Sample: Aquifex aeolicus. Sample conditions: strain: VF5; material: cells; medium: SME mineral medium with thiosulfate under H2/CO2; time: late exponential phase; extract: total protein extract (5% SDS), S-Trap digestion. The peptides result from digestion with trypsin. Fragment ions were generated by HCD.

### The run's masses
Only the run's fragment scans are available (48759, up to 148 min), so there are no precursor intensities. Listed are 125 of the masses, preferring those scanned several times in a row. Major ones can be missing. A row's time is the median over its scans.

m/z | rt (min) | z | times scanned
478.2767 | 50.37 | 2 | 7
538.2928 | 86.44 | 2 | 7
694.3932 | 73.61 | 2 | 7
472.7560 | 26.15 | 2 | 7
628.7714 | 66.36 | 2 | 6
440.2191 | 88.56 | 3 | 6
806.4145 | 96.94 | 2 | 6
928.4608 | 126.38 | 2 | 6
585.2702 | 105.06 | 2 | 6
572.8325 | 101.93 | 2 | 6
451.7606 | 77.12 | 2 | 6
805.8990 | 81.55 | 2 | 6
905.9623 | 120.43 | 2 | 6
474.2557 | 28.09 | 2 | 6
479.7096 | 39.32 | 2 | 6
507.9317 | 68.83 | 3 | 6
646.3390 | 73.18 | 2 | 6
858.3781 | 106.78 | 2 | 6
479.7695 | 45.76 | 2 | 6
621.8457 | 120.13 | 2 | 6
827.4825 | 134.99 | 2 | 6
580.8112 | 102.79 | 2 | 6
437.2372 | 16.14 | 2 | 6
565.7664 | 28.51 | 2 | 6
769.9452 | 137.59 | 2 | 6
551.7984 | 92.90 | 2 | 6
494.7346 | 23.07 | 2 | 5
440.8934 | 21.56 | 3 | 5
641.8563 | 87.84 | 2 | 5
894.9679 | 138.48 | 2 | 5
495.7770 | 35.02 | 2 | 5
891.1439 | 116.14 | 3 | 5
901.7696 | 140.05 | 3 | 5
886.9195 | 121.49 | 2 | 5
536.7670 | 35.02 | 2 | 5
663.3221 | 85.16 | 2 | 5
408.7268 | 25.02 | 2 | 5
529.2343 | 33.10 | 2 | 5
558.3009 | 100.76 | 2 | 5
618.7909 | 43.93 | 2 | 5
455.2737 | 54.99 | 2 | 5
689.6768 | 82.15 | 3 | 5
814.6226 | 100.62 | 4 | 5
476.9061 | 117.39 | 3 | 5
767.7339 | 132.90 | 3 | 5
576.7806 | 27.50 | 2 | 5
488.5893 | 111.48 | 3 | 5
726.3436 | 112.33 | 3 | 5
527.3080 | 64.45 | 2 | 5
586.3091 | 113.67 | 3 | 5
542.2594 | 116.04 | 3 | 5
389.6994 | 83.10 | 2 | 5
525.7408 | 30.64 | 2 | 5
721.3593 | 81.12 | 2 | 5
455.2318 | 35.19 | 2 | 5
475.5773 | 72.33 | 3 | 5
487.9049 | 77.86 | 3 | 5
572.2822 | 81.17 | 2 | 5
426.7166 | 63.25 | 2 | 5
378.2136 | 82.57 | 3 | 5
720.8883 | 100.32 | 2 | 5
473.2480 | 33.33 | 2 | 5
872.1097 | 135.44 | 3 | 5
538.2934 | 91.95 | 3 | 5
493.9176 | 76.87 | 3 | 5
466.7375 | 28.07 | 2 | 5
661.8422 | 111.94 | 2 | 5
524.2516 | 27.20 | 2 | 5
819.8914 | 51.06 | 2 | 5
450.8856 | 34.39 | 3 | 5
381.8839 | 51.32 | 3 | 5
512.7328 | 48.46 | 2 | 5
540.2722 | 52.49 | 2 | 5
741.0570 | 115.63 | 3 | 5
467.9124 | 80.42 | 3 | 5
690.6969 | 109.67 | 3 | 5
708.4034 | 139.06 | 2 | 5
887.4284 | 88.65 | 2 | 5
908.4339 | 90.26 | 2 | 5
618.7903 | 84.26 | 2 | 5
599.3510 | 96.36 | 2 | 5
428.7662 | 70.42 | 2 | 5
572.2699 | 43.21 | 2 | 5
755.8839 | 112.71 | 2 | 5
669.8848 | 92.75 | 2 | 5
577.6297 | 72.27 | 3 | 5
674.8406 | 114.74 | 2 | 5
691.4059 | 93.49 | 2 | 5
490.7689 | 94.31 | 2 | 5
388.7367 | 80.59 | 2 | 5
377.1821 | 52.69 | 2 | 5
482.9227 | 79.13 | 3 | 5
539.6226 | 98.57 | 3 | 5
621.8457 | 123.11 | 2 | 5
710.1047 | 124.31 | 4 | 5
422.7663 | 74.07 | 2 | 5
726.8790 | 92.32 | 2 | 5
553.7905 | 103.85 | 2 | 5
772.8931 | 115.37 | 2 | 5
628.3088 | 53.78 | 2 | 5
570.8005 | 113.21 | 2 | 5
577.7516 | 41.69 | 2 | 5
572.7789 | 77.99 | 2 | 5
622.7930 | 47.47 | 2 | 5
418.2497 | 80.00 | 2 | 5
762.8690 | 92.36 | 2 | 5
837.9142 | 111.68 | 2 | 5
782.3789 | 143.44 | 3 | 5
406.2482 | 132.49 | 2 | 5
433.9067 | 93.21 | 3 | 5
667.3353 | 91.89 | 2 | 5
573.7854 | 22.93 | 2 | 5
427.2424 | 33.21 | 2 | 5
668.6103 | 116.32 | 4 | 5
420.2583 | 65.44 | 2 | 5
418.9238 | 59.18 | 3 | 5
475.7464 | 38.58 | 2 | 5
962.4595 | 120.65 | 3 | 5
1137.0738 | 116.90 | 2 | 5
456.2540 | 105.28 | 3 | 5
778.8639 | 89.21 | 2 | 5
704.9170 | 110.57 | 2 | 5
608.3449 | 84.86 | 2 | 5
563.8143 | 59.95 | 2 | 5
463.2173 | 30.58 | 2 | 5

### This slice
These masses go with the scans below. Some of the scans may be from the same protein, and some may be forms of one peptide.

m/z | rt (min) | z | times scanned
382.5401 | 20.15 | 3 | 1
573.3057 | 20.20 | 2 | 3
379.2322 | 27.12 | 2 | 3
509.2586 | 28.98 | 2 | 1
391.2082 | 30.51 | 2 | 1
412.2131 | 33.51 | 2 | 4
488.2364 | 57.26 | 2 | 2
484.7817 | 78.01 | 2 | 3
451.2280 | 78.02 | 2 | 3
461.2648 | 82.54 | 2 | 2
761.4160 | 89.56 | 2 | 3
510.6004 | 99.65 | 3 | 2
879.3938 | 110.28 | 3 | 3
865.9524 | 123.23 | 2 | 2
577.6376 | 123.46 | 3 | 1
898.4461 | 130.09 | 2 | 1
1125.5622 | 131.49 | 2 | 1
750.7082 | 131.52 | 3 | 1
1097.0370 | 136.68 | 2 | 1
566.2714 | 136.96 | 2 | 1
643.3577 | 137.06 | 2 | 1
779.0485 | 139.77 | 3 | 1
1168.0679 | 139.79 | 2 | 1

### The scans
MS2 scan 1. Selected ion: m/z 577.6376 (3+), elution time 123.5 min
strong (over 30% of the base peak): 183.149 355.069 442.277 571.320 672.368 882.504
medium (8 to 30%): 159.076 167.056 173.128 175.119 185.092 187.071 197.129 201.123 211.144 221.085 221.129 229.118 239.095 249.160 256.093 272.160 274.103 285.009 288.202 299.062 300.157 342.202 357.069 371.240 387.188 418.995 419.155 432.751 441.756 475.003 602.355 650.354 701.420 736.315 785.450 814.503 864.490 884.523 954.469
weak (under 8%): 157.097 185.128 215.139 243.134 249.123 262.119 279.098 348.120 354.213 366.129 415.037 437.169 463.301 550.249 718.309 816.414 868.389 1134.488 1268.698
Peptide matches:
* GEIYDSALPLTEAPVR | 0.99
Fragment matches: a2 159.076; y1 175.119; internal LP-CO 183.149; internal AL 185.128; b2 187.071; internal PV 197.129; internal LP 211.144; internal LT 215.139; internal EI 243.134; internal DSA-H2O 256.093; a3 272.160; internal DSA 274.103; internal YD 279.098; b3 300.157; internal YDS-H2O 348.120; y3-NH3 354.213; internal YDS 366.129; y3 371.240; internal DSAL 387.188; y8-H2O++ 432.751; internal YDSA 437.169; y8++ 441.756; y4 442.277; y5 571.320; y6 672.368; b7-H2O 718.309; b7 736.315; y7 785.450; y8-H2O 864.490; y8 882.504

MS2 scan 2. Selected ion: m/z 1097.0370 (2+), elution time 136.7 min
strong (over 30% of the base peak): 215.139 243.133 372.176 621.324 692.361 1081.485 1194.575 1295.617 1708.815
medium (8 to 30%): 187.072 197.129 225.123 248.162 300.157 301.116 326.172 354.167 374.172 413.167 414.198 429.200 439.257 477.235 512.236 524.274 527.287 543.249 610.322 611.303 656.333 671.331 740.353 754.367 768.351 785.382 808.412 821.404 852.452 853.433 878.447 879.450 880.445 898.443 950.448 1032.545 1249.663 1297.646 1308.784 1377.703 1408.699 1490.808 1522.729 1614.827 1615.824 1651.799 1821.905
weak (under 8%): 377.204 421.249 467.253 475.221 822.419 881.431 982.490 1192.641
Peptide matches:
* EIEIGENITIMEEAPFETK | 0.99
Fragment matches: internal GE 187.072; a2 215.139; b2-H2O 225.123; b2 243.133; y2 248.162; internal EIG 300.157; internal GEN 301.116; b3-H2O 354.167; b3 372.176; internal IME 374.172; y3 377.204; internal IGEN 414.198; internal EIGE 429.200; b4-H2O 467.253; internal TIME 475.221; y4 524.274; y5 621.324; b6 671.331; y6 692.361; b7-NH3 768.351; b7 785.382; y7 821.404; b8-H2O 880.445; b8-NH3 881.431; b8 898.443; y8 950.448; b9-NH3 982.490; y9 1081.485; y10 1194.575; y11 1295.617; y12 1408.699; y13 1522.729; y14 1651.799; y15 1708.815; y16 1821.905

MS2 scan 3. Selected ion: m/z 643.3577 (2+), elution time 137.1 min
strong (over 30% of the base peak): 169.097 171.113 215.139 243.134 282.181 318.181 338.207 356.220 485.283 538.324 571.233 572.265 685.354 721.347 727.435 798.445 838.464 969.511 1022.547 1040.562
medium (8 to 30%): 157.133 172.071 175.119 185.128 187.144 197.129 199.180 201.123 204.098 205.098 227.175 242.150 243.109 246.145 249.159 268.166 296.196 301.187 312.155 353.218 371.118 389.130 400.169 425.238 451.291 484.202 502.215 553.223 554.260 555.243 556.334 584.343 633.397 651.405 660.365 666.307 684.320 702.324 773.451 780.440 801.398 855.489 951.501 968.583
Peptide matches:
* EILLSLEGNALGG | 0.90
Fragment matches: a2 215.139; internal ALG 242.150; internal GNA 243.109; b2 243.134; y3 246.145; b3-H2O 338.207; b3 356.220; b4-H2O 451.291; b5-H2O 538.324; b5 556.334; b6-H2O 651.405; b8 855.489; b10-H2O 1022.547; b10 1040.562

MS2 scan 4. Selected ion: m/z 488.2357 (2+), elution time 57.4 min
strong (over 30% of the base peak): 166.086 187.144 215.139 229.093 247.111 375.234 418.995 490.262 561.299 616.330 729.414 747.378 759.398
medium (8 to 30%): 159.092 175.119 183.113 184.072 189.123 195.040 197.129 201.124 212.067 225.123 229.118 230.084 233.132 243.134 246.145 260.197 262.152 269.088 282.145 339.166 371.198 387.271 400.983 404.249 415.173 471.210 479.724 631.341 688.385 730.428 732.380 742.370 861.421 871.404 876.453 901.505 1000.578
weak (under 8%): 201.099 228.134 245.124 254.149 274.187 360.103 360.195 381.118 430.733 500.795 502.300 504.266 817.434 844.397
Peptide matches:
* NNWADISR | 0.99
Fragment matches: imm. W 159.092; y1 175.119; a2 201.099; b2-NH3 212.067; b2 229.093; y2-NH3 245.124; y2 262.152; y3 375.234; b3 415.173; precursor-NH3++ 479.724; y4 490.262; y5 561.299; y6 747.378; y7-NH3 844.397; y7 861.421
Another precursor seems to contribute: TLQEDIVR, 2+, precursor 487.27. Ions: b2 215.139; y2 274.187; y3 387.271; y4 502.300; y5 631.341; y6 759.398

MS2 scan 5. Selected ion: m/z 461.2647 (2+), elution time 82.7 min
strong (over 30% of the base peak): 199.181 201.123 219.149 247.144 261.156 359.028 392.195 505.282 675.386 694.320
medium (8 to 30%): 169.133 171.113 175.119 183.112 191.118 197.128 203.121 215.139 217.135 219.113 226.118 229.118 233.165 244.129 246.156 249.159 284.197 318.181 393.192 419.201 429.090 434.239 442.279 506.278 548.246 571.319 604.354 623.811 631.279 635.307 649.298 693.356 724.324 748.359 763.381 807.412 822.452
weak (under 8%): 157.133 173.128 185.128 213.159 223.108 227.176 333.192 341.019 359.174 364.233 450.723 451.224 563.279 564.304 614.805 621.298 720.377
Peptide matches:
* VFAVLMNK | 0.99
Fragment matches: a2 219.149; y2-NH3 244.129; b2 247.144; y2 261.156; internal AVL 284.197; b3 318.181; internal LMN 359.174; y3 392.195; y4 505.282; y5 604.354; y6 675.386; y7 822.452

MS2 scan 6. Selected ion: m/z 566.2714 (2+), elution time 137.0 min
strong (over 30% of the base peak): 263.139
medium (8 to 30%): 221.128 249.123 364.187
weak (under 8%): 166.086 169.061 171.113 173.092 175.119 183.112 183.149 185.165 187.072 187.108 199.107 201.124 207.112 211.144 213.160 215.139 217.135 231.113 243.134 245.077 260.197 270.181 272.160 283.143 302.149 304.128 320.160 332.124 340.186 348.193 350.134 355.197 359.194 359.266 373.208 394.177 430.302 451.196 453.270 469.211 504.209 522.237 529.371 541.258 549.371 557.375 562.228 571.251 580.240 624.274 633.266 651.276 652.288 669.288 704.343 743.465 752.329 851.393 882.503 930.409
Peptide matches:
* EGYFTAVTPF | 0.99
Fragment matches: y1 166.086; b2-H2O 169.061; internal AV 171.113; internal TA 173.092; internal VT-H2O 183.112; b2 187.072; internal TP 199.107; internal VT 201.124; internal FT-CO 221.128; internal FT-H2O 231.113; internal FT 249.123; y2 263.139; internal TAV 272.160; internal FTA-H2O 302.149; internal FTA 320.160; b3-H2O 332.124; b3 350.134; y3 364.187; internal TAVT 373.208; internal GYFT 469.211; b5-H2O 580.240; b6-H2O 651.276; b6 669.288; b8-H2O 851.393

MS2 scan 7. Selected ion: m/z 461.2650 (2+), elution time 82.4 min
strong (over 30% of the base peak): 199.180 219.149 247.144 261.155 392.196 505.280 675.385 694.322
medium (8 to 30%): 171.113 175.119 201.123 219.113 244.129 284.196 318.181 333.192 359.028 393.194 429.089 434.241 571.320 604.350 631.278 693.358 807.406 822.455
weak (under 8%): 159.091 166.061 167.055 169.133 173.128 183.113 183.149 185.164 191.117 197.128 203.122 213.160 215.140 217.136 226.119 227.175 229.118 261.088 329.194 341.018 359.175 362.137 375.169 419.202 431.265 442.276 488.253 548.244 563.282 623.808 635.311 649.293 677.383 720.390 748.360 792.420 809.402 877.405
Same precursor as scan 5 and at about the same time. Shared peaks include that scan's b2, b3, y2, y3, y4, y5, y6 and y7.
Peptide matches:
* VFAVLMNK | 0.99
Fragment matches: internal AV 171.113; internal VL-CO 185.164; internal FA-CO 191.117; internal VL 213.160; internal FA 219.113; a2 219.149; y2-NH3 244.129; b2 247.144; y2 261.155; internal AVL 284.196; b3 318.181; internal LMN 359.175; y3-NH3 375.169; y3 392.196; internal FAVL 431.265; y4-NH3 488.253; y4 505.280; y5 604.350; y6 675.385; y7 822.455
Another precursor seems to contribute: ILMETWK, 2+, precursor 460.75. Ions: b2 227.175; y2 333.192; y3 434.241; y4 563.282; y5 694.322; y6 807.406

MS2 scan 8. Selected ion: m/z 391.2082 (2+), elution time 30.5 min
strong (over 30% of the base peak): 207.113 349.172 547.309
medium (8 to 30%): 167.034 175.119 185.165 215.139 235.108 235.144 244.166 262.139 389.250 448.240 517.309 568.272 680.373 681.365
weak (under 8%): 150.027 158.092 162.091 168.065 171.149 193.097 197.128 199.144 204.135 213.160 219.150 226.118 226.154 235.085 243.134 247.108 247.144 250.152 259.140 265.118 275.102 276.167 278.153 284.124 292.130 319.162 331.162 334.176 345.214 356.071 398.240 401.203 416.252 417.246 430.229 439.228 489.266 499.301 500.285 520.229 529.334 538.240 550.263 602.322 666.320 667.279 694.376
Peptide matches:
* SFVVSDK | 0.99
Fragment matches: internal VV-CO 171.149; internal VV 199.144; a2 207.113; internal FV-CO 219.150; b2 235.108; internal FV 247.144; y2 262.139; y3-H2O 331.162; b3 334.176; y3 349.172; internal VVSD 401.203; y4-H2O 430.229; y4 448.240; y5 547.309; y6 694.376

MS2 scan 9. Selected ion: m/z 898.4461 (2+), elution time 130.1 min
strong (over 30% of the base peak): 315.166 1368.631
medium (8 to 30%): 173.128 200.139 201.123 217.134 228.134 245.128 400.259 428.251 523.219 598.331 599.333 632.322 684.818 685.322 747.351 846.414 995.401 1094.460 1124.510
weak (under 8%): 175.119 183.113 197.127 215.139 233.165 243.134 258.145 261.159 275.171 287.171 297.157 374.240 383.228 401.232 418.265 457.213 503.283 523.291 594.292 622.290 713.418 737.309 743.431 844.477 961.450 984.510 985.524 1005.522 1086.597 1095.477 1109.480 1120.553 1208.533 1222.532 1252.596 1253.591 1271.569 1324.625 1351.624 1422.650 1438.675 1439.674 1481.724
Peptide matches:
* SLNIPFYDVDEEVQK | 0.90
Fragment matches: a2 173.128; b2-H2O 183.113; internal LN-CO 200.139; b2 201.123; internal PF-CO 217.134; internal LN 228.134; internal PF 245.128; y2-NH3 258.145; y2 275.171; a3 287.171; b3-H2O 297.157; b3 315.166; y3 374.240; b4 428.251; y4 503.283; internal PFYD 523.219; internal PFYDV 622.290; y5 632.322; y11++ 684.818; y11++ iso1 685.322; internal PFYDVD 737.309; y6 747.351; y7 846.414; y8 961.450; y9 1124.510; y10 1271.569; y11 1368.631; b12 1422.650; y12 1481.724

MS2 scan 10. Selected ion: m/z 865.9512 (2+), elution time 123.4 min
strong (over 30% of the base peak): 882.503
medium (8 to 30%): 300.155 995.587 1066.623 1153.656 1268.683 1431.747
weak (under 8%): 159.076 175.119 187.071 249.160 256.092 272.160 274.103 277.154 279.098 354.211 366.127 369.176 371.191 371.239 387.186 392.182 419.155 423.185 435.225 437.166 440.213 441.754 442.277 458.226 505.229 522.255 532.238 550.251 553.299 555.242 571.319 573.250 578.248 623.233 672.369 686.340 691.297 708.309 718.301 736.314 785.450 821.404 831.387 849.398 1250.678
The same neutral mass as scan 1, at another charge and at about the same time. Shared peaks include that scan's y1, y3, y4, y5, y6, y7, y8 and y8++.
Peptide matches:
* GEIYDSALPLTEAPVR | 0.99
Fragment matches: a2 159.076; y1 175.119; b2 187.071; internal IY-CO 249.160; internal DSA-H2O 256.092; a3 272.160; internal DSA 274.103; internal IY 277.154; internal YD 279.098; b3 300.155; y3-NH3 354.211; internal YDS 366.127; y3 371.239; internal DSAL 387.186; internal IYD 392.182; internal YDSA 437.166; y8++ 441.754; y4 442.277; a5 550.251; y5 571.319; b5 578.248; y6 672.369; b7-H2O 718.301; b7 736.314; y7 785.450; a8 821.404; b8-H2O 831.387; b8 849.398; y8 882.503; y9 995.587; y10 1066.623; y11 1153.656; y12-H2O 1250.678; y12 1268.683; y13 1431.747

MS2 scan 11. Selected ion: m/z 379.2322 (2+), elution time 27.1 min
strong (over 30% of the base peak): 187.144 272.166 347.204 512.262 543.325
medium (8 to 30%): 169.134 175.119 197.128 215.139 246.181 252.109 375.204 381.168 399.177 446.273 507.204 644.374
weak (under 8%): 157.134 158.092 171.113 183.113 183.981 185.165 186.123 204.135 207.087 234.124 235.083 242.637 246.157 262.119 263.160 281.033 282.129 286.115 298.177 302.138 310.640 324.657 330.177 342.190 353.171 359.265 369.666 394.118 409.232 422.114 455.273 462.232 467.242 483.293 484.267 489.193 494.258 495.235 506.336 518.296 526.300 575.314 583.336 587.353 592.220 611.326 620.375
Peptide matches:
* TLPVTAR | 0.98
Fragment matches: y1-NH3 158.092; y1 175.119; a2 187.144; b2-H2O 197.128; b2 215.139; y2 246.157; y5-H2O++ 263.160; y5++ 272.166; internal PVT 298.177; y3-NH3 330.177; y3 347.204; y4 446.273; y5-NH3 526.300; y5 543.325

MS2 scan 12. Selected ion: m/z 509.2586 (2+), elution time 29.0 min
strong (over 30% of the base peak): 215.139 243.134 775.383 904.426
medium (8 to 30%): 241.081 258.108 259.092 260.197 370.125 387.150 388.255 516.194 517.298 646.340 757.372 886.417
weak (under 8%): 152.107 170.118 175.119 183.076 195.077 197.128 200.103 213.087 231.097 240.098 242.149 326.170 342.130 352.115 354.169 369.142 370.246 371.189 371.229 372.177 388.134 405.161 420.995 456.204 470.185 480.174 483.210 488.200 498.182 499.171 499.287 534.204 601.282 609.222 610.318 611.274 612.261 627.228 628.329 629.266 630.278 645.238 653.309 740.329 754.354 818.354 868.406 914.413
Peptide matches:
* LEEEEQIK | 0.99
Fragment matches: a2 215.139; internal EE-CO 231.097; internal EQ-H2O 240.098; internal EE-H2O 241.081; internal QI 242.149; b2 243.134; internal EQ 258.108; internal EE 259.092; y2 260.197; b3-H2O 354.169; internal EEQ-H2O 369.142; internal EEE-H2O 370.125; y3-H2O 370.246; y3-NH3 371.229; b3 372.177; internal EEQ 387.150; internal EEE 388.134; y3 388.255; b4-H2O 483.210; y4-H2O 499.287; internal EEEQ 516.194; y4 517.298; y5-H2O 628.329; y5 646.340; y6-H2O 757.372; y6 775.383; y7-H2O 886.417; y7 904.426

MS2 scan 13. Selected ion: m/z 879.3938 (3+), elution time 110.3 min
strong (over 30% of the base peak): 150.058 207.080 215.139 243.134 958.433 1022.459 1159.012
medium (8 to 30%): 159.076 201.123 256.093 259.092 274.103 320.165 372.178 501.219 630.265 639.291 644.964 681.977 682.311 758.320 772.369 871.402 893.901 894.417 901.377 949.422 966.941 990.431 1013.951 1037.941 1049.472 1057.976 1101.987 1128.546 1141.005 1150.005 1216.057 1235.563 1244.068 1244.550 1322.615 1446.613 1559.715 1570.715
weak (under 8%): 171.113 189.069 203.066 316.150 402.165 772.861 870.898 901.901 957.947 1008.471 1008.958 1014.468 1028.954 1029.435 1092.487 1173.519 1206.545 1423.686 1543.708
Peptide matches:
* LEEEEQIKEGHTFTDEQASDLGM | 0.99
Fragment matches: y1 150.058; internal AS 159.076; internal LG 171.113; y2-H2O 189.069; internal SD 203.066; y2 207.080; a2 215.139; b2 243.134; internal ASD-H2O 256.093; internal EE 259.092; internal ASD 274.103; internal SDL 316.150; y3 320.165; b3 372.178; internal QASD 402.165; b4 501.219; b5 630.265; b6 758.320; b7 871.402; b15++ 893.901; b16-H2O++ 949.422; b16++ 958.433; b17-NH3++ 1013.951; b17++ 1022.459; b18-NH3++ 1049.472; b18++ 1057.976; b19-H2O++ 1092.487; b9 1128.546; b20-H2O++ 1150.005; b20++ 1159.012; b21-H2O++ 1206.545; b22-NH3++ 1235.563; b22++ 1244.068; b11 1322.615; b12 1423.686; b13 1570.715

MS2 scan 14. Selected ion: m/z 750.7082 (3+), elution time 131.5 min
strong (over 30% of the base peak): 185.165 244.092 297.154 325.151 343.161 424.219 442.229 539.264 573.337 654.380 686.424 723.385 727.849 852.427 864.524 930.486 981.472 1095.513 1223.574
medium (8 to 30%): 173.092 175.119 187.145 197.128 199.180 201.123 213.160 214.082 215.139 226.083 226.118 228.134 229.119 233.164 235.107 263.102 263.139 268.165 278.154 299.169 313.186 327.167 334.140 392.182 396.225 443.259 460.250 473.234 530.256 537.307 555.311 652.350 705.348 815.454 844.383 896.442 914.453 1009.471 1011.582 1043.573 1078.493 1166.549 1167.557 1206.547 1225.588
Peptide matches:
* ENVVISTGGGLGANEEALNFMK | 0.99
Fragment matches: internal VI-CO 185.165; internal IS 201.123; internal VI 213.160; b2-H2O 226.083; internal LN 228.134; b2 244.092; y2 278.154; internal ALN 299.169; internal NVV 313.186; b3-H2O 325.151; b3 343.161; b4-H2O 424.219; b4 442.229; b5-H2O 537.307; y4 539.264; b5 555.311; y5 652.350; y6 723.385; y7 852.427; b10-H2O 896.442; b10 914.453; y8 981.472; y9-NH3 1078.493; y9 1095.513; y10 1166.549; y10 iso1 1167.557; y11-NH3 1206.547; y11 1223.574

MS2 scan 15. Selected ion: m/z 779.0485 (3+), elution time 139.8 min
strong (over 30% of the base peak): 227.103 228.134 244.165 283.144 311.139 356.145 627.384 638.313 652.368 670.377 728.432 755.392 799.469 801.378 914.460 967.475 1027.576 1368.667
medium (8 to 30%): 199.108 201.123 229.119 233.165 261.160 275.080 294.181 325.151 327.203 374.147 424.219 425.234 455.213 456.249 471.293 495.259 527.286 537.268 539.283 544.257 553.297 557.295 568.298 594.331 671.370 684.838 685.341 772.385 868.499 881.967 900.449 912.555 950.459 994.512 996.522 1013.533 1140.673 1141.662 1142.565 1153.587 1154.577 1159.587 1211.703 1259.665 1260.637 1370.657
Peptide matches:
* FYLAVC(cam)NVPEEVLYTNEFK | 0.99
Fragment matches: a2 283.144; y2 294.181; b2 311.139; internal PEE 356.145; internal VC(cam)N 374.147; b3 424.219; internal VPEE 455.213; b4 495.259; y4 537.268; internal PEEVL 568.298; b5 594.331; y5 638.313; y11++ 684.838; y11++ iso1 685.341; y6 801.378; y7 914.460; b8 967.475; y8 1013.533; y9 1142.565; y11 1368.667
Another precursor seems to contribute: VQVETIPTGSLALDIATGVGGIPK, 3+, precursor 779.44. Ions: b2 228.134; y2 244.165; b3 327.203; y5 471.293; b5 557.295; y7 627.384; b6 670.377; y8 728.432; y9 799.469; y10 912.555; y11 1027.576; y13 1211.703

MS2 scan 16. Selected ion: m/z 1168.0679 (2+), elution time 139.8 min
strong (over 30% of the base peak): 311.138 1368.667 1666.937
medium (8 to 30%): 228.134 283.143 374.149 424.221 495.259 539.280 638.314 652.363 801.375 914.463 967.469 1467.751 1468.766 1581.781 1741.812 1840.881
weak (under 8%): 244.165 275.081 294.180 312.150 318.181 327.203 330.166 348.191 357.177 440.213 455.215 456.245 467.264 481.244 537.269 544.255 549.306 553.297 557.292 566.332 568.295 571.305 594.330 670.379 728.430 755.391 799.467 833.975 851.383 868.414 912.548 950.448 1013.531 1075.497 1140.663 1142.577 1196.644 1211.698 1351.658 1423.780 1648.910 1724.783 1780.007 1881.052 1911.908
The same neutral mass as scan 15, at another charge and at about the same time. The peaks in common include scan 15's y2, y4, y5, y6, y7, y8, y9 and y11.
Peptide matches:
* FYLAVC(cam)NVPEEVLYTNEFK | 0.99
Fragment matches: internal C(cam)N 275.081; a2 283.143; y2 294.180; b2 311.138; internal YLA 348.191; internal VC(cam)N 374.149; b3 424.221; internal NVPE 440.213; internal VPEE 455.215; a4 467.264; b4 495.259; y4 537.269; a5 566.332; internal PEEVL 568.295; b5 594.330; y5 638.314; y6 801.375; b7-NH3 851.383; b7 868.414; y7 914.463; b8-NH3 950.448; b8 967.469; y8 1013.531; y9 1142.577; y11-NH3 1351.658; y11 1368.667; y12 1467.751; y12 iso1 1468.766; y13 1581.781; y14-NH3 1724.783; y14 1741.812; y15 1840.881; y16 1911.908
Another precursor seems to contribute: VQVETIPTGSLALDIATGVGGIPK, 2+, precursor 1168.66. Ions: b2 228.134; y2 244.165; b3 327.203; b4 456.245; b5 557.292; b6 670.379; y8 728.430; y9 799.467; y10 912.548; y12 1140.663; y13 1211.698; y18 1666.937

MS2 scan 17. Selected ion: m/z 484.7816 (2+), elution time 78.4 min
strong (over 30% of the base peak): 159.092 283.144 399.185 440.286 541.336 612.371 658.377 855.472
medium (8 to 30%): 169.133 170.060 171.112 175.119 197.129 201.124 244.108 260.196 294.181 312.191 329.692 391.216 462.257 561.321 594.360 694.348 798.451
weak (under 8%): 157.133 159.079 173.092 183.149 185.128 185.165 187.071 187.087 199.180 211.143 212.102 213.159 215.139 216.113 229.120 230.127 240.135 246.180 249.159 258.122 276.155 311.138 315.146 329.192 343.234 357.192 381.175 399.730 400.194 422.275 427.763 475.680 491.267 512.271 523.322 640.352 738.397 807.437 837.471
Peptide matches:
* IGWATPPVK | 0.99
Fragment matches: imm. W 159.092; internal PV-CO 169.133; b2 171.112; internal AT 173.092; internal PV 197.129; internal GW-CO 216.113; internal WA-CO 230.127; internal GW 244.108; y2 246.180; internal WA 258.122; internal PPV 294.181; internal GWA 315.146; y3 343.234; b3 357.192; y7-NH3++ 391.216; y7++ 399.730; y4-H2O 422.275; y4 440.286; y5-H2O 523.322; y5 541.336; y6-H2O 594.360; y6 612.371; y7 798.451; y8 855.472

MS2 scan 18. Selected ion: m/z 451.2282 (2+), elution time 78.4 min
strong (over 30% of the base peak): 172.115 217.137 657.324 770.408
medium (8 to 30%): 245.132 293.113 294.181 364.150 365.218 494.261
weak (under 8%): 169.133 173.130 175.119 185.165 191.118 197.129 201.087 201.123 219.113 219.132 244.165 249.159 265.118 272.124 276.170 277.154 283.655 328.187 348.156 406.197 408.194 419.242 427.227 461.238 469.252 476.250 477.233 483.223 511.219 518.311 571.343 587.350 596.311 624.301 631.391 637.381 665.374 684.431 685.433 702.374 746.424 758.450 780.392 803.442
Peptide matches:
* MLYEAFK | 0.99
Fragment matches: internal AF-CO 191.118; internal EA 201.087; a2 217.137; internal AF 219.113; b2 245.132; internal YE-CO 265.118; y2-H2O 276.170; y2-NH3 277.154; internal YE 293.113; y2 294.181; internal EAF 348.156; internal YEA 364.150; y3 365.218; internal LYE 406.197; b3 408.194; y4-H2O 476.250; y4-NH3 477.233; y4 494.261; internal YEAF 511.219; y5 657.324; y6 770.408

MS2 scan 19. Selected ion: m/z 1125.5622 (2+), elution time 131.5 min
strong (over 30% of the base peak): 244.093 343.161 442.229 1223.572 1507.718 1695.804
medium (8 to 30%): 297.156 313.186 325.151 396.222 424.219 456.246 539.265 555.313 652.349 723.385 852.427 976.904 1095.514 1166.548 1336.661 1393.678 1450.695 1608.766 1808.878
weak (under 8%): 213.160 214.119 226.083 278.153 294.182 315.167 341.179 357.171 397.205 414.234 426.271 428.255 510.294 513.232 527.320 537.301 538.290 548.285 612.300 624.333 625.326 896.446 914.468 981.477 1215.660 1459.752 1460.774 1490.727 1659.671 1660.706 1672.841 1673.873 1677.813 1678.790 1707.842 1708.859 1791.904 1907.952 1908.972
The same neutral mass as scan 14, at another charge and at about the same time. The peaks in common include that scan's y4, y5, y6, y7, y8, y9, y10 and y11.
Peptide matches:
* ENVVISTGGGLGANEEALNFMK | 0.99
Fragment matches: internal VI 213.160; internal NV 214.119; b2-H2O 226.083; b2 244.093; y2 278.153; internal NVV 313.186; a3 315.167; b3-H2O 325.151; b3 343.161; a4 414.234; b4-H2O 424.219; internal NVVI 426.271; b4 442.229; a5 527.320; b5-H2O 537.301; b5-NH3 538.290; y4 539.265; b5 555.313; b6-H2O 624.333; y5 652.349; y6 723.385; y7 852.427; b10-H2O 896.446; y8 981.477; y9 1095.514; y10 1166.548; y11 1223.572; y12 1336.661; y13 1393.678; y14 1450.695; y15 1507.718; y16 1608.766; y17 1695.804; y18 1808.878; y19 1907.952; y19 iso1 1908.972

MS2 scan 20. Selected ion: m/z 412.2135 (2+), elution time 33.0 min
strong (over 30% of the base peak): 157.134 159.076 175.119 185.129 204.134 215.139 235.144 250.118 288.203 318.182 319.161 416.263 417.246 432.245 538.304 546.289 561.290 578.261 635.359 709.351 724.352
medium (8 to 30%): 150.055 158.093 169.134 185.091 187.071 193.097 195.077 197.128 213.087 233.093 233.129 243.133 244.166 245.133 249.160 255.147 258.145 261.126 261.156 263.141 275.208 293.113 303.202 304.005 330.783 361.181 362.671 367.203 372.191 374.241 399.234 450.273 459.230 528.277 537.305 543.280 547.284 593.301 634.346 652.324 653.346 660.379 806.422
Peptide matches:
* VYEIDGK | 0.99
Fragment matches: y2 204.134; a2 235.144; b2 263.141; y3 319.161; y4 432.245; y5-H2O 543.280; y5 561.290; y6 724.352

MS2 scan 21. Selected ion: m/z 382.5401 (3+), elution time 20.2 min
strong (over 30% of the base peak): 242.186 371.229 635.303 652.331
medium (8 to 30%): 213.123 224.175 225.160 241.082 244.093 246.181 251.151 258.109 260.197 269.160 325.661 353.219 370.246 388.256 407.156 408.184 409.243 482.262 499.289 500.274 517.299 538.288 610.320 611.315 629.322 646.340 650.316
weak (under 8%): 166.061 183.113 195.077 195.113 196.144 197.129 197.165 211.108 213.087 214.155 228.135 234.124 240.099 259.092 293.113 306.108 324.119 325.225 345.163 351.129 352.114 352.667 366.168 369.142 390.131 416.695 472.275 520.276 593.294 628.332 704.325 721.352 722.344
Compared with scan 12, the neutral mass is about 128.10 Da heavier. The peaks in common include scan 12's y2, y3, y4 and y5. Shifted by that mass: that scan's b2 to 371.229 (b3 here), b3 to 500.274 (b4 here).
Peptide matches:
* KLEEEEQIK | 0.99
Fragment matches: b2-H2O 224.175; b2-NH3 225.160; b2 242.186; y2 260.197; b3-H2O 353.219; y3-H2O 370.246; b3 371.229; y3 388.256; a4 472.275; b4-H2O 482.262; y4-H2O 499.289; b4 500.274; y4 517.299; y5-H2O 628.332; y5 646.340

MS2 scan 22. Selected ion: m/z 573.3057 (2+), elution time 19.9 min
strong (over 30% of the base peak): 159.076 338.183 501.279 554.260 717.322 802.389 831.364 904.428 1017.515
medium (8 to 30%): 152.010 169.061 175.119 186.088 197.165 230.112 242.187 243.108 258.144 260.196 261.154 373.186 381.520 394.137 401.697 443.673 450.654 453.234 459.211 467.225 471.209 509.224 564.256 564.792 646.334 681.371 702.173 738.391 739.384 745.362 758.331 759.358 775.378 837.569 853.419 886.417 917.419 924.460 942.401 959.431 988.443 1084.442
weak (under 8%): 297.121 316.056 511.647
The same neutral mass as scan 21, in a different charge state and at about the same time. Shared peaks include that scan's b2, y2 and y5.
Peptide matches:
* KLEEEEQIK | 0.99
Fragment matches: b2 242.187; y2 260.196; precursor-NH3++ 564.792; y5 646.334; y6 775.378; b7 886.417; y7 904.428; y8 1017.515

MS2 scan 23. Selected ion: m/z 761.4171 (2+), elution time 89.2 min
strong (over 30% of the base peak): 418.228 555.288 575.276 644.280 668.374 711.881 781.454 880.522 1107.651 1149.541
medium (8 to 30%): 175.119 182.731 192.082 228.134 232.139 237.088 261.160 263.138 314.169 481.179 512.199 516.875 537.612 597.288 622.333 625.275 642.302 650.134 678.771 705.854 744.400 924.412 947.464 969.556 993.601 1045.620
Peptide matches:
* VGEENLVLIHGVDK | 0.99
Fragment matches: internal NL 228.134; y4 418.228; b5-NH3 512.199; y5 555.288; b12-NH3++ 622.333; b6-NH3 625.275; b6 642.302; y6 668.374; y13++ 711.881; y7 781.454; y8 880.522; y9 993.601; y10 1107.651

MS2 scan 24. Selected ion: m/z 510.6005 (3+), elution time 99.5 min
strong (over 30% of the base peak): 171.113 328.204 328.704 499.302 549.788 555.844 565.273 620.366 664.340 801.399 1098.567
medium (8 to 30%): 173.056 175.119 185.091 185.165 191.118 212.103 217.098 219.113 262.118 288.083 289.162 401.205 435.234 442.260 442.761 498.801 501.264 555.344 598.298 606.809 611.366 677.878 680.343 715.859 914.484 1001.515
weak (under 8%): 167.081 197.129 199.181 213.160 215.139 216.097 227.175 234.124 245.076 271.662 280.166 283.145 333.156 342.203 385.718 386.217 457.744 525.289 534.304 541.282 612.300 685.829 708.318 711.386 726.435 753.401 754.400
Peptide matches:
* VAFNPSIHVFENR | 0.99
Fragment matches: internal PS-H2O 167.081; b2 171.113; y1 175.119; internal PS 185.091; internal AF-CO 191.118; internal NP 212.103; internal AF 219.113; internal FN-CO 234.124; internal FN 262.118; y2 289.162; internal AFN 333.156; y6++ 401.205; internal PSIH 435.234; y7++ 457.744; y8++ 501.264; internal PSIHV 534.304; y9++ 549.788; y4 565.273; b6-H2O 598.298; y10++ 606.809; y5 664.340; y11++ 680.343; b7-H2O 711.386; y12++ 715.859; y6 801.399; y7 914.484; y8 1001.515; y9 1098.567

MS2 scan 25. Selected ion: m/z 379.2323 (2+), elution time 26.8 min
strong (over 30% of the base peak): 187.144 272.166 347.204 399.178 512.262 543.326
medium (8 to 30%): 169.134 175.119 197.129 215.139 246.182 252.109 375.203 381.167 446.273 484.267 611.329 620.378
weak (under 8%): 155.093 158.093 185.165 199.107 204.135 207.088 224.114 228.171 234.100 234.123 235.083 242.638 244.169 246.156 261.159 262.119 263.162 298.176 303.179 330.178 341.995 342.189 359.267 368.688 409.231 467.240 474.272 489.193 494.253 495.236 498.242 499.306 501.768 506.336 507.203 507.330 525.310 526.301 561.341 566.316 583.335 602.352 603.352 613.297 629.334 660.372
Same precursor as scan 11 and at about the same time. Shared peaks include that scan's b2, y1, y2, y3, y4, y5 and y5++.
Peptide matches:
* TLPVTAR | 0.99
Fragment matches: y1-NH3 158.093; y1 175.119; a2 187.144; b2-H2O 197.129; b2 215.139; y2 246.156; y5-H2O++ 263.162; y5++ 272.166; internal PVT 298.176; y3-NH3 330.178; y3 347.204; y4 446.273; y5-H2O 525.310; y5-NH3 526.301; y5 543.326

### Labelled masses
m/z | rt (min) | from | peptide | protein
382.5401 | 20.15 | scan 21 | KLEEEEQIK | sucC1
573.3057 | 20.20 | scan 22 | KLEEEEQIK | sucC1
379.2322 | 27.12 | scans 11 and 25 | TLPVTAR | Glycosidase (O67215)
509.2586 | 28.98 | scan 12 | LEEEEQIK | sucC1
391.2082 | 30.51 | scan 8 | SFVVSDK | Glycosidase (O67215)
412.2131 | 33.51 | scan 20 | VYEIDGK | Glycosidase (O67215)
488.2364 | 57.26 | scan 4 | NNWADISR | Glycosidase (O67215)
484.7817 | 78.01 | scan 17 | IGWATPPVK | Glycosidase (O67215)
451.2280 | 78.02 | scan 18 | MLYEAFK | sucC1
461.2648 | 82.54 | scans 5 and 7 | VFAVLMNK | Glycosidase (O67215)
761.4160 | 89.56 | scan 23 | VGEENLVLIHGVDK | Glycosidase (O67215)
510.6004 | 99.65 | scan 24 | VAFNPSIHVFENR | Glycosidase (O67215)
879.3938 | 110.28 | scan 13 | LEEEEQIKEGHTFTDEQASDLGM | sucC1
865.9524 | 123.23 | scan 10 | GEIYDSALPLTEAPVR | sucC1
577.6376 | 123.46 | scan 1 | GEIYDSALPLTEAPVR | sucC1
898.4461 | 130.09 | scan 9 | SLNIPFYDVDEEVQK | aroK
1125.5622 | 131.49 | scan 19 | ENVVISTGGGLGANEEALNFMK | aroK
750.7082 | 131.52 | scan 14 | ENVVISTGGGLGANEEALNFMK | aroK
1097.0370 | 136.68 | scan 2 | EIEIGENITIMEEAPFETK | Glycosidase (O67215)
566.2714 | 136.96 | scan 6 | EGYFTAVTPF | Glycosidase (O67215)
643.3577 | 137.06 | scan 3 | EILLSLEGNALGG | aroK
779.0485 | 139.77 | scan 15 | FYLAVC(cam)NVPEEVLYTNEFK | Glycosidase (O67215)
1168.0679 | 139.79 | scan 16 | FYLAVC(cam)NVPEEVLYTNEFK | Glycosidase (O67215)

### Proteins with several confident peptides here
- Scans 1, 10, 12, 13, 18, 21 and 22: 5 peptides of Succinyl-CoA ligase beta subunit (sucC1, O67330). These scans cover residues 374-380, 386-401 and 413-436 of its 436 residues.
- Scans 2, 4, 5, 6, 7, 8, 11, 15, 16, 17, 20, 23, 24 and 25: 11 peptides of Glycosidase (aq_1142, O67215). These scans cover residues 6-13, 50-62, 120-126, 148-154, 174-180, 203-263 and 270-287 of its 349 residues.
- Scans 3, 9, 14 and 19: 3 peptides of Shikimate kinase (aroK, O67925). These scans cover residues 23-37, 70-91 and 156-168 of its 168 residues.